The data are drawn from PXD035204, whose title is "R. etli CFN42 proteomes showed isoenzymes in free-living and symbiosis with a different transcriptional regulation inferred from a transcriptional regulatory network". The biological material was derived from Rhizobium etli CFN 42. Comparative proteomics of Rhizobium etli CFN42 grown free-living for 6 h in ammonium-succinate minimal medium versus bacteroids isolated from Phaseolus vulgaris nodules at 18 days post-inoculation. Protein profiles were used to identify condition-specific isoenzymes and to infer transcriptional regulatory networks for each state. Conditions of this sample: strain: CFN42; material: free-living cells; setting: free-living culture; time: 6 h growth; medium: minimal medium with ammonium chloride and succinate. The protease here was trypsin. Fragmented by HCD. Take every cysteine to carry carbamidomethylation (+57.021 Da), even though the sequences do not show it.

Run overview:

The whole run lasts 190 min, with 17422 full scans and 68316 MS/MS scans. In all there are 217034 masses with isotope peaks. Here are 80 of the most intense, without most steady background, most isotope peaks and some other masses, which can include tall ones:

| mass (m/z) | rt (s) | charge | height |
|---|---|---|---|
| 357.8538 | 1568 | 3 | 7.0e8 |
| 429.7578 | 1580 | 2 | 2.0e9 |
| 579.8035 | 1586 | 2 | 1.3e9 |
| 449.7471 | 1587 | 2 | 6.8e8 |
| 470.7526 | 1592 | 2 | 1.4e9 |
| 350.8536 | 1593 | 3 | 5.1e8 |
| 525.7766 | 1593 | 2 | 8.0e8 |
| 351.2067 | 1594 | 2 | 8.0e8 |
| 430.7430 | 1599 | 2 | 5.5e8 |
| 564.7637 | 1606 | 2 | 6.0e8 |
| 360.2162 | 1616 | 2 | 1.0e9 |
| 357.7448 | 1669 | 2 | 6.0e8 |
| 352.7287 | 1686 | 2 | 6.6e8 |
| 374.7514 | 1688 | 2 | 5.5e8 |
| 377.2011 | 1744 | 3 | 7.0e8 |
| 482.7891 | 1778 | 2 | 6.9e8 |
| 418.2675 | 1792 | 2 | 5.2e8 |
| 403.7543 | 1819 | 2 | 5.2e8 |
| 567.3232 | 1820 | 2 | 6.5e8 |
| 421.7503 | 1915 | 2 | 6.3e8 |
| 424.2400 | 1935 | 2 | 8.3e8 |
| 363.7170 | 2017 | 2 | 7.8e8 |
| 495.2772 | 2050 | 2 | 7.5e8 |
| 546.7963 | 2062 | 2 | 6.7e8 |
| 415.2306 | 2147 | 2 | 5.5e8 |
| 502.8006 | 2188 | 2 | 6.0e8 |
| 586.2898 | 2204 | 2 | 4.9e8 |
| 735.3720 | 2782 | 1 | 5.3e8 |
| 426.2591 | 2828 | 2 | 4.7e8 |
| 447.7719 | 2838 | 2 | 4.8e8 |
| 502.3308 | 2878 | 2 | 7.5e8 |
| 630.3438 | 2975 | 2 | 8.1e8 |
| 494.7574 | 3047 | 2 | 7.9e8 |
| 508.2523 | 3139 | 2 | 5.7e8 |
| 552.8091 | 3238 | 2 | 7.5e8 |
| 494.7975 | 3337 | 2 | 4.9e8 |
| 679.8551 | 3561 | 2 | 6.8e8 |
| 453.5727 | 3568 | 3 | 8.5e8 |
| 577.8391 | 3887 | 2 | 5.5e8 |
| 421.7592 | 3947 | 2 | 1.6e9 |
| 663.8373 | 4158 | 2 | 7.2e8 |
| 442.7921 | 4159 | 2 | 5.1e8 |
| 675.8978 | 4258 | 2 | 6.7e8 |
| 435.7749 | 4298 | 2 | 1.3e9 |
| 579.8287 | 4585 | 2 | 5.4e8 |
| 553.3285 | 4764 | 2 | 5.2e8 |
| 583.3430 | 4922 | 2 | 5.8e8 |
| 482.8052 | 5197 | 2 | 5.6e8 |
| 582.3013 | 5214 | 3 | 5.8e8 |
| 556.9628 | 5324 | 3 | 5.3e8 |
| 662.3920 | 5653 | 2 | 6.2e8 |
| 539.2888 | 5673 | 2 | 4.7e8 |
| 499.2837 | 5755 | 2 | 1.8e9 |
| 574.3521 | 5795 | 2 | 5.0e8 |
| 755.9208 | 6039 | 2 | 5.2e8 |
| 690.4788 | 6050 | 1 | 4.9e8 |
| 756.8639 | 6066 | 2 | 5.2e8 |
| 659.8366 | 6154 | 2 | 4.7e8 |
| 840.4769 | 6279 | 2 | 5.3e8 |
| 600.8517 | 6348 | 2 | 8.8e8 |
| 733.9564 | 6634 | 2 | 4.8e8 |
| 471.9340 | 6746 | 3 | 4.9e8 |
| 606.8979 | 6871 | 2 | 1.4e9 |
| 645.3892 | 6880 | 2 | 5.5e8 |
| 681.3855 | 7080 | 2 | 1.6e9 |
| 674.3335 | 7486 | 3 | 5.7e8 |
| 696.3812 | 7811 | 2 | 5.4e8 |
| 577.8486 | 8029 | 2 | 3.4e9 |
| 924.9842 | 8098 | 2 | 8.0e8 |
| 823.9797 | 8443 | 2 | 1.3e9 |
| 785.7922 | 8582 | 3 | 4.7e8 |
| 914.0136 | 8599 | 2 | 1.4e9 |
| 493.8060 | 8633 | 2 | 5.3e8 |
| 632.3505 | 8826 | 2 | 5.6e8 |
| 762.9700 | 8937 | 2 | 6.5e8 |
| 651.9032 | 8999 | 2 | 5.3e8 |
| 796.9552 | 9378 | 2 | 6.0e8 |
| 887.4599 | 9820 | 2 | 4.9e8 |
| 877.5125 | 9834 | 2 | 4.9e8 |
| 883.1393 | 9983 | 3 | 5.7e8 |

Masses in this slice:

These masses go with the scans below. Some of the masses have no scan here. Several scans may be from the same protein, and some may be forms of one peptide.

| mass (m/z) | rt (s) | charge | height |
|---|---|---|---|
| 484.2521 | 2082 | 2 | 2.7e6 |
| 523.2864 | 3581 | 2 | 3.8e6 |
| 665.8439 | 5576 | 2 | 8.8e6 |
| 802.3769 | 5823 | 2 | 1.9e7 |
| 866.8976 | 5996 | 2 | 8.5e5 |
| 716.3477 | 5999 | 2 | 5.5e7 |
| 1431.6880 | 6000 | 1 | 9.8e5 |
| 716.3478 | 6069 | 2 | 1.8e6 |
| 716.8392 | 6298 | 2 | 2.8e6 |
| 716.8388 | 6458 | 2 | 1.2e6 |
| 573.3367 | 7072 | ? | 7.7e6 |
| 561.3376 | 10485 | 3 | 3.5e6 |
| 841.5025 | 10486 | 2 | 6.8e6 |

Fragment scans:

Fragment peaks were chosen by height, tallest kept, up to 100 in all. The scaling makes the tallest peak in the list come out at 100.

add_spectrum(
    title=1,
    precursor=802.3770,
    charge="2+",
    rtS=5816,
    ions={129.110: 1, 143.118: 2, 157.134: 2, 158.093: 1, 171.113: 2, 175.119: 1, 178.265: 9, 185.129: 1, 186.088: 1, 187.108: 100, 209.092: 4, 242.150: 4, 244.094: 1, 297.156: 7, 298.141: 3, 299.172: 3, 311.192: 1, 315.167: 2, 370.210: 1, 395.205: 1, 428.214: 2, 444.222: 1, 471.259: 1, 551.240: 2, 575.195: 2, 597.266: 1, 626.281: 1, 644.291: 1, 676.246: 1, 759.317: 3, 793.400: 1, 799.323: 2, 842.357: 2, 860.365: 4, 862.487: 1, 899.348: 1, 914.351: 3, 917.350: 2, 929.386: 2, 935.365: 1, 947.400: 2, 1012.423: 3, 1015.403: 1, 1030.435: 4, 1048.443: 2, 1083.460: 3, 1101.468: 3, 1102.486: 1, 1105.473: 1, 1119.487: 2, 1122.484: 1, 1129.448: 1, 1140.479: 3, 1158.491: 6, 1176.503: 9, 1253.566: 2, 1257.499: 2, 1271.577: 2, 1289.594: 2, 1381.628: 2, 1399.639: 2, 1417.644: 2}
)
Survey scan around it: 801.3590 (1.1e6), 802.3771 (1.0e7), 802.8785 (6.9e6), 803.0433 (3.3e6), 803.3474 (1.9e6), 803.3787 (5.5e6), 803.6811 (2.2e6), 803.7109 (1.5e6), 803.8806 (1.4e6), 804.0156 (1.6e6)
Possible identities:
1) ALGGESEDTSTAGLQPA (99%)
From: C4-dicarboxylate transport protein (dctA, Q2K5Z8)
Fragment ions:
| m/z | ion |
|---|---|
| 143.118 | LG-CO internal |
| 157.134 | a2 |
| 171.113 | LG internal |
| 185.129 | b2 |
| 187.108 | y2 |
| 242.150 | b3 |
| 244.094 | GGE internal |
| 297.156 | y3-H2O |
| 298.141 | y3-NH3 |
| 299.172 | b4 |
| 315.167 | y3 |
| 370.210 | AGLQ internal |
| 428.214 | b5 |
| 626.281 | b7-H2O |
| 644.291 | b7 |
| 759.317 | b8 |
| 842.357 | b9-H2O |
| 860.365 | b9 |
| 929.386 | b10-H2O |
| 947.400 | b10 |
| 1030.435 | b11-H2O |
| 1048.443 | b11 |
| 1101.468 | b12-H2O |
| 1119.487 | b12 |
| 1158.491 | b13-H2O |
| 1176.503 | b13 |
| 1271.577 | b14-H2O |
| 1289.594 | b14 |
| 1399.639 | b15-H2O |
| 1417.644 | b15 |

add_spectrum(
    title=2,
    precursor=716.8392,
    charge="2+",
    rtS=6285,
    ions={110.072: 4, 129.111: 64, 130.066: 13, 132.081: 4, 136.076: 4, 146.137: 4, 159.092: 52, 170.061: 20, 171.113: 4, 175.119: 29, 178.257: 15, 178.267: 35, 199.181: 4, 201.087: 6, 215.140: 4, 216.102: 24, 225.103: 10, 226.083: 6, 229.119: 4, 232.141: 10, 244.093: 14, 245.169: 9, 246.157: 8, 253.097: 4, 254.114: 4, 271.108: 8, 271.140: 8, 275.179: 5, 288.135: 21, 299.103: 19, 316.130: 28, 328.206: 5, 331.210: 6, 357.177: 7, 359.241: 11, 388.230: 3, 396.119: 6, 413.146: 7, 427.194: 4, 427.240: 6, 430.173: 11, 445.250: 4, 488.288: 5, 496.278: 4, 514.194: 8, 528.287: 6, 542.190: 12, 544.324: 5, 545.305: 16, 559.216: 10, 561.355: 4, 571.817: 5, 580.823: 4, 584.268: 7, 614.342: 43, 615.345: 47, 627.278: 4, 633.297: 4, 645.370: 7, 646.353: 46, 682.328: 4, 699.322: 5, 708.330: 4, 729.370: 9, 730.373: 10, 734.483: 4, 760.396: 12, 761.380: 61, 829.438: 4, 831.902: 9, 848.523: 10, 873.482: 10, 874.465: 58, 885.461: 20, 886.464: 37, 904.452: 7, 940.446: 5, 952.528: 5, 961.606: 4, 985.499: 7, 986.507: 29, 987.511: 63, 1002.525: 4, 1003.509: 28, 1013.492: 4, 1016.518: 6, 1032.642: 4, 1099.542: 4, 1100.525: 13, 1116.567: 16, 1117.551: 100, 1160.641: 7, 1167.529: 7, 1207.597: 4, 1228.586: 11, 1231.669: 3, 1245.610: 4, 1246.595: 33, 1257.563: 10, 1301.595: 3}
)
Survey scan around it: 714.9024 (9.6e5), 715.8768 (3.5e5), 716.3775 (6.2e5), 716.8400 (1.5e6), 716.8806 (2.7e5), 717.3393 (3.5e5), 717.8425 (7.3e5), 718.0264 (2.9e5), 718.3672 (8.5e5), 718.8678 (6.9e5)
Possible identities:
1) WENELDTGQ(+0.98)LAR (99%)
From: C4-dicarboxylate transport protein (dctA, Q2K5Z8)
Fragment ions:
| m/z | ion |
|---|---|
| 159.092 | Imm-W |
| 175.119 | y1 |
| 226.083 | EN-H2O internal |
| 229.119 | LD internal |
| 244.093 | EN internal |
| 246.157 | y2 |
| 288.135 | a2 |
| 316.130 | b2 |
| 357.177 | NEL internal |
| 359.241 | y3 |
| 413.146 | b3-NH3 |
| 430.173 | b3 |
| 488.288 | y4 |
| 542.190 | b4-NH3 |
| 545.305 | y5 |
| 559.216 | b4 |
| 646.353 | y6 |
| 708.330 | p-NH3++ |
| 761.380 | y7 |
| 874.465 | y8 |
| 985.499 | y9-H2O |
| 1003.509 | y9 |
| 1099.542 | y10-H2O |
| 1100.525 | y10-NH3 |
| 1117.551 | y10 |
| 1228.586 | y11-H2O |
| 1246.595 | y11 |

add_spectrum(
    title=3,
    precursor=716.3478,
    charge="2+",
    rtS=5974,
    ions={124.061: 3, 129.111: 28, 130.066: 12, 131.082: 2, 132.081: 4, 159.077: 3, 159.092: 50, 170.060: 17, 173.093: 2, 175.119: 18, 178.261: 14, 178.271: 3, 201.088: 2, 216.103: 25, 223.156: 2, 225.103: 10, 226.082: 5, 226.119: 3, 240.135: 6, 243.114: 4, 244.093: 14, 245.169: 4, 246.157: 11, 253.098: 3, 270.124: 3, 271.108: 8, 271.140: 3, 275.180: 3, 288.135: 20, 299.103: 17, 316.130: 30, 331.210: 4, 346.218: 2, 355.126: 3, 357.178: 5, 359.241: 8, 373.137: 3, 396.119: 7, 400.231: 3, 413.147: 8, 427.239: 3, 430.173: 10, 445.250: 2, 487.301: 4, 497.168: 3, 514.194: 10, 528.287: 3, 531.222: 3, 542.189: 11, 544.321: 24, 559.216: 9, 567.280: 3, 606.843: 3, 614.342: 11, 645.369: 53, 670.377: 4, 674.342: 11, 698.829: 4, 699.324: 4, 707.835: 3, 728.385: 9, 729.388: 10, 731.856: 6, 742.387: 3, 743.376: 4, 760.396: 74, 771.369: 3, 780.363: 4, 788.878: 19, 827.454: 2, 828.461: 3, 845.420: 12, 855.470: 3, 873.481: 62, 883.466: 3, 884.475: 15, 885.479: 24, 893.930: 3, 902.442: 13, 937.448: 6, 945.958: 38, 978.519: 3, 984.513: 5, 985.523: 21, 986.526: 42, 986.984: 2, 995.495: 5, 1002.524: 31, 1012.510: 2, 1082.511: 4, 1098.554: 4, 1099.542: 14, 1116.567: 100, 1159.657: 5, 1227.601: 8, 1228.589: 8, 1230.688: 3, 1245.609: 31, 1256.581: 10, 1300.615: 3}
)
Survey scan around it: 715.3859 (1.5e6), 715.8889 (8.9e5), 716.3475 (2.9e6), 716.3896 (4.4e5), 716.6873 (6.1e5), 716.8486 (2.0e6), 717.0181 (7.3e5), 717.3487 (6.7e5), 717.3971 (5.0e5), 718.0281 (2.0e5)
Compared with scan 2, the neutral mass is about 0.98 Da lighter. Recurring here: that scan's b2, b3, b4, y1, y2 and y3. Moved by the same mass: scan 2's y4 to 487.301, y5 to 544.321, y6 to 645.369, y7 to 760.396, y8 to 873.481.
Possible identities:
1) WENELDTGQLAR (99%)
From: C4-dicarboxylate transport protein (dctA, Q2K5Z8)
Fragment ions:
| m/z | ion |
|---|---|
| 131.082 | TG-CO internal |
| 159.077 | TG internal |
| 159.092 | Imm-W |
| 175.119 | y1 |
| 226.082 | EN-H2O internal |
| 244.093 | EN internal |
| 246.157 | y2 |
| 288.135 | a2 |
| 316.130 | b2 |
| 355.126 | ENE-H2O internal |
| 357.178 | NEL internal |
| 359.241 | y3 |
| 373.137 | ENE internal |
| 413.147 | b3-NH3 |
| 430.173 | b3 |
| 487.301 | y4 |
| 531.222 | a4 |
| 542.189 | b4-NH3 |
| 544.321 | y5 |
| 559.216 | b4 |
| 645.369 | y6 |
| 707.835 | p-NH3++ |
| 742.387 | y7-H2O |
| 743.376 | y7-NH3 |
| 760.396 | y7 |
| 855.470 | y8-H2O |
| 873.481 | y8 |
| 984.513 | y9-H2O |
| 1002.524 | y9 |
| 1098.554 | y10-H2O |
| 1099.542 | y10-NH3 |
| 1116.567 | y10 |
| 1227.601 | y11-H2O |
| 1228.589 | y11-NH3 |
| 1245.609 | y11 |

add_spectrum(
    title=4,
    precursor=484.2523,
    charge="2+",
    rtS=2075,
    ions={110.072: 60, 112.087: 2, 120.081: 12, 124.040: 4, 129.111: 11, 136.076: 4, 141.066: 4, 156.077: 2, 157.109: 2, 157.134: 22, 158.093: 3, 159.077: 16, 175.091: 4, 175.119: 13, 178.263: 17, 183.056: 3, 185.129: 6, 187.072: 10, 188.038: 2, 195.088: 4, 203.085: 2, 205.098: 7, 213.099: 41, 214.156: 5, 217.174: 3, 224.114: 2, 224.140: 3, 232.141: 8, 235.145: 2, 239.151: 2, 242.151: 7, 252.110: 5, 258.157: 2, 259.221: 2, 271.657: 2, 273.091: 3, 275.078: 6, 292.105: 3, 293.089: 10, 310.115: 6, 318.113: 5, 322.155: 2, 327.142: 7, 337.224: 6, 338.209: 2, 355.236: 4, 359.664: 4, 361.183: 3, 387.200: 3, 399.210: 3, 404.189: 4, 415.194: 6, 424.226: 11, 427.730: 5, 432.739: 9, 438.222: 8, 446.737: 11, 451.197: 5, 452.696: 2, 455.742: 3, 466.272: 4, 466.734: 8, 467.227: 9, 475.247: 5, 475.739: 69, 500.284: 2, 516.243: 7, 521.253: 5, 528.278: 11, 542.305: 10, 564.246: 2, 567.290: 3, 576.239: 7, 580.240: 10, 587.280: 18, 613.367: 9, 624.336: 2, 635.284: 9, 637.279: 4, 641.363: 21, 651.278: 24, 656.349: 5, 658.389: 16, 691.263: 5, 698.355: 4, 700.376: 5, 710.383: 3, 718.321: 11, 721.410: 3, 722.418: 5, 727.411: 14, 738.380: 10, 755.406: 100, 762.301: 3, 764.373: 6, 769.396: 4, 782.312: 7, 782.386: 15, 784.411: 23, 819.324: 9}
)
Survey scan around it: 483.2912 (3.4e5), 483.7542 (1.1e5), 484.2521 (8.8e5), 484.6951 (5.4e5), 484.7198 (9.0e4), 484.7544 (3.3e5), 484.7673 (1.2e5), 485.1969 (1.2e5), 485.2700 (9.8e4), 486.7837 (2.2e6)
Possible identities:
1) REELLNHG (98%)
From: Oligopeptide ABC transporter, ATP-binding protein (oppD, Q2K5M1)
Fragment ions:
| m/z | ion |
|---|---|
| 110.072 | Imm-H |
| 112.087 | Imm-R-NH3 |
| 195.088 | y2-H2O |
| 213.099 | y2 |
| 258.157 | a2 |
| 310.115 | y3-NH3 |
| 327.142 | y3 |
| 387.200 | a3 |
| 415.194 | b3 |
| 438.222 | b7-NH3++ |
| 446.737 | b7++ |
| 475.247 | p-H2O++ |
| 475.739 | p-NH3++ |
| 500.284 | a4 |
| 528.278 | b4 |
| 613.367 | a5 |
| 624.336 | b5-NH3 |
| 641.363 | b5 |
| 727.411 | a6 |
| 738.380 | b6-NH3 |
| 755.406 | b6 |
Apparently also in the isolation window: DAMAEEM(+15.99)R (2+, m/z 484.69): y1 175.119, b2 187.072, b3 318.113, y2 322.155, y3 451.197, y4 580.240, y5 651.278

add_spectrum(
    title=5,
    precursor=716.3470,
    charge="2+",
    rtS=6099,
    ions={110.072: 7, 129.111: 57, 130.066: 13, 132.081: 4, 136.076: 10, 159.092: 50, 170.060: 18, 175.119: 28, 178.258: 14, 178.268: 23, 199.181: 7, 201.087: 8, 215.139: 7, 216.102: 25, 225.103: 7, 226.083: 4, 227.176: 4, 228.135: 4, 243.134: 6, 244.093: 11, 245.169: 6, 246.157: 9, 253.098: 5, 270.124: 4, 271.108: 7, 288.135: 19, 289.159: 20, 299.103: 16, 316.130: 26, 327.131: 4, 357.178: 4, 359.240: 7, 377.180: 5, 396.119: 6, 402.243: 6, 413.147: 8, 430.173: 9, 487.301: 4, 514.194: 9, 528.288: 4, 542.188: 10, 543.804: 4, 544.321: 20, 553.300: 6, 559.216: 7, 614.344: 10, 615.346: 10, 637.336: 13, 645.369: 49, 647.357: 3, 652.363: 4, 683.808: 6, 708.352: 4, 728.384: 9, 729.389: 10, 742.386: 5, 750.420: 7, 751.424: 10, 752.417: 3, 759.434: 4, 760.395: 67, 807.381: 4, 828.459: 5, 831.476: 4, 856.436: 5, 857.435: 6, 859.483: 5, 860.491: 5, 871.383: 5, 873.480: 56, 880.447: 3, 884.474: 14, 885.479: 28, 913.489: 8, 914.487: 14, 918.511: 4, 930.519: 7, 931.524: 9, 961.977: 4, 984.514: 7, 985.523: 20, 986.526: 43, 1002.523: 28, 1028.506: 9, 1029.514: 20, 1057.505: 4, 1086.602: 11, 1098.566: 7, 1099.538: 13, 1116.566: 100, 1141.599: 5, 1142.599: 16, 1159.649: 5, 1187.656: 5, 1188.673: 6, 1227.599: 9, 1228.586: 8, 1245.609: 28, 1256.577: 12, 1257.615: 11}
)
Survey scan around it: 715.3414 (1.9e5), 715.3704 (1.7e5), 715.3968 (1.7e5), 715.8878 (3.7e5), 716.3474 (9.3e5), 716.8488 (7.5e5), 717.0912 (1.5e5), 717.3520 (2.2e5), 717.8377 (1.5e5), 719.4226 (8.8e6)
The same precursor as scan 3, but 2 min later. Recurring here: that scan's y4, y5, y6, y7, y8, y9, y10 and y11.
Possible identities:
1) WENELDTGQLAR (99%)
From: C4-dicarboxylate transport protein (dctA, Q2K5Z8)
Fragment ions:
| m/z | ion |
|---|---|
| 159.092 | Imm-W |
| 175.119 | y1 |
| 215.139 | EL-CO internal |
| 226.083 | EN-H2O internal |
| 243.134 | EL internal |
| 244.093 | EN internal |
| 246.157 | y2 |
| 288.135 | a2 |
| 316.130 | b2 |
| 357.178 | NEL internal |
| 359.240 | y3 |
| 413.147 | b3-NH3 |
| 430.173 | b3 |
| 487.301 | y4 |
| 542.188 | b4-NH3 |
| 544.321 | y5 |
| 559.216 | b4 |
| 645.369 | y6 |
| 742.386 | y7-H2O |
| 760.395 | y7 |
| 873.480 | y8 |
| 984.514 | y9-H2O |
| 1002.523 | y9 |
| 1098.566 | y10-H2O |
| 1099.538 | y10-NH3 |
| 1116.566 | y10 |
| 1227.599 | y11-H2O |
| 1228.586 | y11-NH3 |
| 1245.609 | y11 |

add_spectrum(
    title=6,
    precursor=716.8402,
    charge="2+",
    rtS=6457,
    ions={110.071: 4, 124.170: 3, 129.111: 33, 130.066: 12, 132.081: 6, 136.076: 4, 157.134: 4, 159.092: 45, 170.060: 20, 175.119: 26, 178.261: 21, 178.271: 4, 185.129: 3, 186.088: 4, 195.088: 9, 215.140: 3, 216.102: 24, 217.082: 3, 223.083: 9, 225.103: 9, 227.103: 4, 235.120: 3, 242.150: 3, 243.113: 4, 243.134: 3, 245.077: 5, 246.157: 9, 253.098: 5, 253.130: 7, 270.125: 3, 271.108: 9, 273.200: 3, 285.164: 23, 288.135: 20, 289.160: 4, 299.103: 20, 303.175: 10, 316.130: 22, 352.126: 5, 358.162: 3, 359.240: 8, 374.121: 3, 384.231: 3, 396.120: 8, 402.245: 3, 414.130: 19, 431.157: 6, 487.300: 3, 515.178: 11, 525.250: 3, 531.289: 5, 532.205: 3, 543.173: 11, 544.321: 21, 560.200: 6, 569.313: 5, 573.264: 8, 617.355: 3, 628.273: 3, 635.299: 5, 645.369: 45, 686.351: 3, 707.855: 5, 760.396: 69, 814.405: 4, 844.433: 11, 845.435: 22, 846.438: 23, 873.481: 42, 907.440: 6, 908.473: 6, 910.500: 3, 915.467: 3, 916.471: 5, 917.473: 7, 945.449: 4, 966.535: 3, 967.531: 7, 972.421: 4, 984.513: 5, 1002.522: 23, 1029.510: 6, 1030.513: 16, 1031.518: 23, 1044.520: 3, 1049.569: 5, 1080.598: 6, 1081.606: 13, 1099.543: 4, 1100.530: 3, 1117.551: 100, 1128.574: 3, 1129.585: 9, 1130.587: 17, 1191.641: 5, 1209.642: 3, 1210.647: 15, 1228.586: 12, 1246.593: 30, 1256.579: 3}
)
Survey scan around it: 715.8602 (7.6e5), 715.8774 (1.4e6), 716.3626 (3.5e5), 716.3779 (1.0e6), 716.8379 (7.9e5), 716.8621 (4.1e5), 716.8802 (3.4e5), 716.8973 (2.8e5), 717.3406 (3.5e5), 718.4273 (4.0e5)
Same precursor as scan 2, but 3 min later. A modification may sit on another residue here, which would move the fragments between the two sites. Shared peaks include scan 2's b2, y1, y2, y3, y10 and y11.
Possible identities:
1) WEN(+0.98)ELDTGQLAR (99%)
From: C4-dicarboxylate transport protein (dctA, Q2K5Z8)
Fragment ions:
| m/z | ion |
|---|---|
| 157.134 | LA-CO internal |
| 159.092 | Imm-W |
| 175.119 | y1 |
| 185.129 | LA internal |
| 186.088 | GQ internal |
| 215.140 | EL-CO internal |
| 217.082 | DT internal |
| 242.150 | QL internal |
| 243.134 | EL internal |
| 245.077 | EN(+0.98) internal |
| 246.157 | y2 |
| 288.135 | a2 |
| 316.130 | b2 |
| 358.162 | N(+0.98)EL internal |
| 359.240 | y3 |
| 374.121 | EN(+0.98)E internal |
| 414.130 | b3-NH3 |
| 431.157 | b3 |
| 487.300 | y4 |
| 532.205 | a4 |
| 543.173 | b4-NH3 |
| 544.321 | y5 |
| 560.200 | b4 |
| 645.369 | y6 |
| 760.396 | y7 |
| 873.481 | y8 |
| 984.513 | y9-H2O |
| 1002.522 | y9 |
| 1099.543 | y10-H2O |
| 1100.530 | y10-NH3 |
| 1117.551 | y10 |
| 1228.586 | y11-H2O |
| 1246.593 | y11 |

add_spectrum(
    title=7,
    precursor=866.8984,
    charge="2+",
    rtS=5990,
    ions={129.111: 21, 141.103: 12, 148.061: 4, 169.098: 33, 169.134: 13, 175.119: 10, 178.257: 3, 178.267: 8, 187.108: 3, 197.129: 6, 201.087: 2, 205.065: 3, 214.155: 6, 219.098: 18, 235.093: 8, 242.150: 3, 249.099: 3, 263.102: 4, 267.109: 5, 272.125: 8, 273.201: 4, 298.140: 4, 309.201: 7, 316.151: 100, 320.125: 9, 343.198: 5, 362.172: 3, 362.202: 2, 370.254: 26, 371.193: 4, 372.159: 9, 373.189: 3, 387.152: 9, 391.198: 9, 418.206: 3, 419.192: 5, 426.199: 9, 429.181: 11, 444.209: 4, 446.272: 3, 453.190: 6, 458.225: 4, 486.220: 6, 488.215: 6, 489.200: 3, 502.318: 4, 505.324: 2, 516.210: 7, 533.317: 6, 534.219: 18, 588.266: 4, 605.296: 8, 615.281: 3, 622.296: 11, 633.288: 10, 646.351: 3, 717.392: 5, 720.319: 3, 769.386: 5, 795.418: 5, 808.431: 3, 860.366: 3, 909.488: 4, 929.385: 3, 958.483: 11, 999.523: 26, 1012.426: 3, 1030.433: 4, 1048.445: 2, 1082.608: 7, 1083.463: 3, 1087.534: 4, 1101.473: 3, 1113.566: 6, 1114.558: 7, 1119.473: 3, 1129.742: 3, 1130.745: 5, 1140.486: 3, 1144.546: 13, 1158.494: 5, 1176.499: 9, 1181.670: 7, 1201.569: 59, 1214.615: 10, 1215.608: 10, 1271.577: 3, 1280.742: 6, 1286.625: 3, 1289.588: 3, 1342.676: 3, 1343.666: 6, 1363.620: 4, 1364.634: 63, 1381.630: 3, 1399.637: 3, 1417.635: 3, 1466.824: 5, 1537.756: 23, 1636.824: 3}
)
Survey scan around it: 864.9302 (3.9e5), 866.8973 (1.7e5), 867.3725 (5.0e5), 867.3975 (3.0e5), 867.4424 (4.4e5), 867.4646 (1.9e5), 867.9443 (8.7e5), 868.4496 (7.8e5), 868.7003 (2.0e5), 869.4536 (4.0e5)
Against scan 1, the neutral mass is about 129.04 Da heavier. Shared peaks include that scan's b3, b9, b11, b12, b13, b14 and b15. Moved by the same mass: that scan's y2 to 316.151 (y3 here), y3 to 444.209 (y4 here).
Possible identities:
1) ALGGESEDTSTAGLQPAE (98%)
From: C4-dicarboxylate transport protein (dctA, Q2K5Z8)
Fragment ions:
| m/z | ion |
|---|---|
| 148.061 | y1 |
| 201.087 | y2-H2O |
| 214.155 | a3 |
| 219.098 | y2 |
| 242.150 | b3 |
| 298.140 | y3-H2O |
| 316.151 | y3 |
| 343.198 | TAGL internal |
| 426.199 | y4-H2O |
| 444.209 | y4 |
| 860.366 | b9 |
| 929.385 | b10-H2O |
| 1030.433 | b11-H2O |
| 1048.445 | b11 |
| 1101.473 | b12-H2O |
| 1119.473 | b12 |
| 1158.494 | b13-H2O |
| 1176.499 | b13 |
| 1271.577 | b14-H2O |
| 1289.588 | b14 |
| 1399.637 | b15-H2O |
| 1417.635 | b15 |

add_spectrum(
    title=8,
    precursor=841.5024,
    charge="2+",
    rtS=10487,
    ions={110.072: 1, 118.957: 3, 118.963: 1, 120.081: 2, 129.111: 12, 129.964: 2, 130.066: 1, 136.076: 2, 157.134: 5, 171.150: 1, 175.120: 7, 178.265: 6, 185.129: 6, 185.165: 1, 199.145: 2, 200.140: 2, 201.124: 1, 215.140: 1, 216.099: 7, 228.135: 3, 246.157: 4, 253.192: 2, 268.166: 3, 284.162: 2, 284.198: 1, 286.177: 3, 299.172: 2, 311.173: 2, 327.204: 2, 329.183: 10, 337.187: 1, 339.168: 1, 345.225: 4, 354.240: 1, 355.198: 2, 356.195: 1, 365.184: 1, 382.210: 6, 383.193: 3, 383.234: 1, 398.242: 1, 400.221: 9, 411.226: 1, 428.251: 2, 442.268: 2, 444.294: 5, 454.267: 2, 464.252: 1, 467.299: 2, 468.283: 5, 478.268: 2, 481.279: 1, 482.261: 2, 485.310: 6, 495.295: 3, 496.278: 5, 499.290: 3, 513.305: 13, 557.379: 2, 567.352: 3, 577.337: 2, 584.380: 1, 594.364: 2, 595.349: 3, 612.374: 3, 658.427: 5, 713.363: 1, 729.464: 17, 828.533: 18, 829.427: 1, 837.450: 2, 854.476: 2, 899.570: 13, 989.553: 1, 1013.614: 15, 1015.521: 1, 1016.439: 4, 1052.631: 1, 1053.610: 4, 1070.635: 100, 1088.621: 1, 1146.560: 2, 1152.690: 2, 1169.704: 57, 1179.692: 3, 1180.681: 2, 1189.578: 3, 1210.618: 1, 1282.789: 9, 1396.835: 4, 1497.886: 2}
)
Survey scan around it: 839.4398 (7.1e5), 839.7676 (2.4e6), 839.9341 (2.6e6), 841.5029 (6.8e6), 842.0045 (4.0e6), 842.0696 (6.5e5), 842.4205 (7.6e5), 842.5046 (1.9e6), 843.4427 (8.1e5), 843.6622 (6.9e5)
Possible identities:
1) ALTNLVGNAVATIVVAR (99%)
From: C4-dicarboxylate transport protein (dctA, Q2K5Z8)
Fragment ions:
| m/z | ion |
|---|---|
| 157.134 | a2 |
| 171.150 | VV-CO internal |
| 175.120 | y1 |
| 185.129 | b2 |
| 199.145 | VV internal |
| 200.140 | NL-CO internal |
| 215.140 | LT internal |
| 216.099 | TN internal |
| 228.135 | NL internal |
| 246.157 | y2 |
| 268.166 | b3-H2O |
| 286.177 | b3 |
| 311.173 | LTN-H2O internal |
| 327.204 | NLV internal |
| 329.183 | LTN internal |
| 345.225 | y3 |
| 356.195 | NAVA internal |
| 382.210 | b4-H2O |
| 383.193 | b4-NH3 |
| 400.221 | b4 |
| 428.251 | TNLV internal |
| 442.268 | LTNL internal |
| 444.294 | y4 |
| 485.310 | a5 |
| 495.295 | b5-H2O |
| 496.278 | b5-NH3 |
| 513.305 | b5 |
| 557.379 | y5 |
| 584.380 | a6 |
| 594.364 | b6-H2O |
| 595.349 | b6-NH3 |
| 612.374 | b6 |
| 658.427 | y6 |
| 729.464 | y7 |
| 828.533 | y8 |
| 837.450 | b9-NH3 |
| 854.476 | b9 |
| 899.570 | y9 |
| 1013.614 | y10 |
| 1052.631 | y11-H2O |
| 1053.610 | y11-NH3 |
| 1070.635 | y11 |
| 1169.704 | y12 |
| 1282.789 | y13 |
| 1396.835 | y14 |
| 1497.886 | y15 |

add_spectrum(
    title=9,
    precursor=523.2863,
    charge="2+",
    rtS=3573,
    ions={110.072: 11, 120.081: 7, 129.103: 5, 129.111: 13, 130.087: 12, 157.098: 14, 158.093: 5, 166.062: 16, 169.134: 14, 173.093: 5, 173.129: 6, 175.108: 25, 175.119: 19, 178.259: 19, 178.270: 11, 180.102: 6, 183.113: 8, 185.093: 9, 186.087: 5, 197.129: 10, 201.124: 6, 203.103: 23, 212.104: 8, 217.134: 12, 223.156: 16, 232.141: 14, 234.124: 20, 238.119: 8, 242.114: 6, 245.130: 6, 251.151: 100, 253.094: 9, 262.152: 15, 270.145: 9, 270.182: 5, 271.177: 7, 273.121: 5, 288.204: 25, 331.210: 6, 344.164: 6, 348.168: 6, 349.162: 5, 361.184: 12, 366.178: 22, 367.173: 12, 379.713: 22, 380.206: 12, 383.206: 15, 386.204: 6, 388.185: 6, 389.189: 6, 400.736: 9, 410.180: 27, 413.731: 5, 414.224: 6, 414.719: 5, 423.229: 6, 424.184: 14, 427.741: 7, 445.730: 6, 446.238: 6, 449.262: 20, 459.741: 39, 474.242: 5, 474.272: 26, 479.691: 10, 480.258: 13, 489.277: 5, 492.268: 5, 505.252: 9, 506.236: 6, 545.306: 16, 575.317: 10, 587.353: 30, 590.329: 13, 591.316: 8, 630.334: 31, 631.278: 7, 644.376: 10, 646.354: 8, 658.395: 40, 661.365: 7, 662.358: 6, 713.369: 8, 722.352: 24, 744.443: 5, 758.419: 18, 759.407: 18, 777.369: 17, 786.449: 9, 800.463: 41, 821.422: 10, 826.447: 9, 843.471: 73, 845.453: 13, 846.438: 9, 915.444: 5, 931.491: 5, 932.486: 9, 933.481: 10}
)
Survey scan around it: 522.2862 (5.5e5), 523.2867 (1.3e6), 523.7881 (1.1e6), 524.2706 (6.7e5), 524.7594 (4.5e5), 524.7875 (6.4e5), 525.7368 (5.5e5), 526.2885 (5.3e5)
Possible identities:
1) TTGQALLEGR (99%)
From: Oligopeptide ABC transporter, ATP-binding protein (oppD, Q2K5M1)
Fragment ions:
| m/z | ion |
|---|---|
| 158.093 | y1-NH3 |
| 175.108 | a2 |
| 175.119 | y1 |
| 185.093 | b2-H2O |
| 203.103 | b2 |
| 232.141 | y2 |
| 242.114 | b3-H2O |
| 361.184 | y3 |
| 388.185 | b4 |
| 413.731 | y8-NH3++ |
| 474.272 | y4 |
| 587.353 | y5 |
| 658.395 | y6 |
| 786.449 | y7 |
| 826.447 | y8-NH3 |
| 843.471 | y8 |

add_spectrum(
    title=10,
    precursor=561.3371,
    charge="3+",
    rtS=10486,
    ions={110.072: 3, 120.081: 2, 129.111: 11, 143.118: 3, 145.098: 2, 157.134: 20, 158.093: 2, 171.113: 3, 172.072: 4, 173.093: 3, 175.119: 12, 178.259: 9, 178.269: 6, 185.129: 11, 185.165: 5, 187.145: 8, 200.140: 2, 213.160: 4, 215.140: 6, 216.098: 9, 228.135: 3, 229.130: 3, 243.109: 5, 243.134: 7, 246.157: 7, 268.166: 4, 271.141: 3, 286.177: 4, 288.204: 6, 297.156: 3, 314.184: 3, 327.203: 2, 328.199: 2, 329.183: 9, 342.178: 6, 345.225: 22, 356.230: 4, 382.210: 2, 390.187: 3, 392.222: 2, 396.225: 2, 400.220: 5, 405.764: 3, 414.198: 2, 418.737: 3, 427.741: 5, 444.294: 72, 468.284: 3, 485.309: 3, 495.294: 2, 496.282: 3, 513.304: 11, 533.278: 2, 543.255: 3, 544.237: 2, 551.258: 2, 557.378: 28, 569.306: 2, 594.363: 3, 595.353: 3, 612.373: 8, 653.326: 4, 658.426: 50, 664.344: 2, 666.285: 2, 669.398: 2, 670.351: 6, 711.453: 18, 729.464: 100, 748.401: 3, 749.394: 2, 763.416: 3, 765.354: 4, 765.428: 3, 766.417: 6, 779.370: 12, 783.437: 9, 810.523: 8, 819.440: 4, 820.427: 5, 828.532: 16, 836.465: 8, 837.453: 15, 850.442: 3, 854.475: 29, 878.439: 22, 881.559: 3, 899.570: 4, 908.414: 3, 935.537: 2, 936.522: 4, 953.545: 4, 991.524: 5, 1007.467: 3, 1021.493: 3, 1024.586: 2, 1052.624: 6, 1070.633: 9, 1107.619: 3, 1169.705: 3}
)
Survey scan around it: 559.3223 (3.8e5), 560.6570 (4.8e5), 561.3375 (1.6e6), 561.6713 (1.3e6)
Same neutral mass as scan 8, at another charge and at about the same time. Shared peaks include that scan's y4, y5, y6, y7, y8, y9, y11 and y12.
Possible identities:
1) ALTNLVGNAVATIVVAR (99%)
From: C4-dicarboxylate transport protein (dctA, Q2K5Z8)
Fragment ions:
| m/z | ion |
|---|---|
| 143.118 | AV-CO internal |
| 145.098 | AT-CO internal |
| 157.134 | a2 |
| 158.093 | y1-NH3 |
| 171.113 | AV internal |
| 172.072 | GN internal |
| 173.093 | AT internal |
| 175.119 | y1 |
| 185.129 | b2 |
| 185.165 | LV-CO internal |
| 187.145 | LT-CO internal |
| 200.140 | NL-CO internal |
| 213.160 | LV internal |
| 215.140 | LT internal |
| 216.098 | TN internal |
| 228.135 | NL internal |
| 229.130 | y2-NH3 |
| 243.109 | GNA internal |
| 246.157 | y2 |
| 268.166 | b3-H2O |
| 271.141 | VGN internal |
| 286.177 | b3 |
| 327.203 | NLV internal |
| 328.199 | y3-NH3 |
| 329.183 | LTN internal |
| 342.178 | VGNA internal |
| 345.225 | y3 |
| 356.230 | y7-H2O++ |
| 382.210 | b4-H2O |
| 400.220 | b4 |
| 405.764 | y8-H2O++ |
| 444.294 | y4 |
| 485.309 | a5 |
| 495.294 | b5-H2O |
| 496.282 | b5-NH3 |
| 513.304 | b5 |
| 557.378 | y5 |
| 594.363 | b6-H2O |
| 612.373 | b6 |
| 658.426 | y6 |
| 669.398 | b7 |
| 711.453 | y7-H2O |
| 729.464 | y7 |
| 765.428 | b8-H2O |
| 766.417 | b8-NH3 |
| 783.437 | b8 |
| 810.523 | y8-H2O |
| 828.532 | y8 |
| 836.465 | b9-H2O |
| 837.453 | b9-NH3 |
| 854.475 | b9 |
| 881.559 | y9-H2O |
| 899.570 | y9 |
| 935.537 | b10-H2O |
| 936.522 | b10-NH3 |
| 953.545 | b10 |
| 1024.586 | b11 |
| 1052.624 | y11-H2O |
| 1070.633 | y11 |
| 1107.619 | b12-H2O |
| 1169.705 | y12 |

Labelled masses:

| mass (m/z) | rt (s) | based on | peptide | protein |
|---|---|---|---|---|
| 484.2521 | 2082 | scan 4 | REELLNHG | oppD |
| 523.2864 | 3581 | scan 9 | TTGQALLEGR | oppD |
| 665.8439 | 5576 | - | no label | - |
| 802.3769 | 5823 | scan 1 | ALGGESEDTSTAGLQPA | dctA |
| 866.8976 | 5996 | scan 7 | ALGGESEDTSTAGLQPAE | dctA |
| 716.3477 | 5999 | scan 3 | WENELDTGQLAR | dctA |
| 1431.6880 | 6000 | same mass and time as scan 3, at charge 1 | WENELDTGQLAR | dctA |
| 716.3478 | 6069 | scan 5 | WENELDTGQLAR | dctA |
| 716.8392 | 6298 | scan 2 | WENELDTGQ(+0.98)LAR | dctA |
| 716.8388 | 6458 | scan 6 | WEN(+0.98)ELDTGQLAR | dctA |
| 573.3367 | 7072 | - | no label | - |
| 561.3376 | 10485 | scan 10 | ALTNLVGNAVATIVVAR | dctA |
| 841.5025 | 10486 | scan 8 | ALTNLVGNAVATIVVAR | dctA |

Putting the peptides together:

- Scans 1, 2, 3, 5, 6, 7, 8 and 10: 4 peptides of C4-dicarboxylate transport protein (dctA, Q2K5Z8). These scans cover residues 397-443 of its 443 residues.
- Scans 4 and 9: 2 peptides of Oligopeptide ABC transporter, ATP-binding protein (oppD, Q2K5M1). These scans cover residues 68-77 and 326-333 of its 333 residues.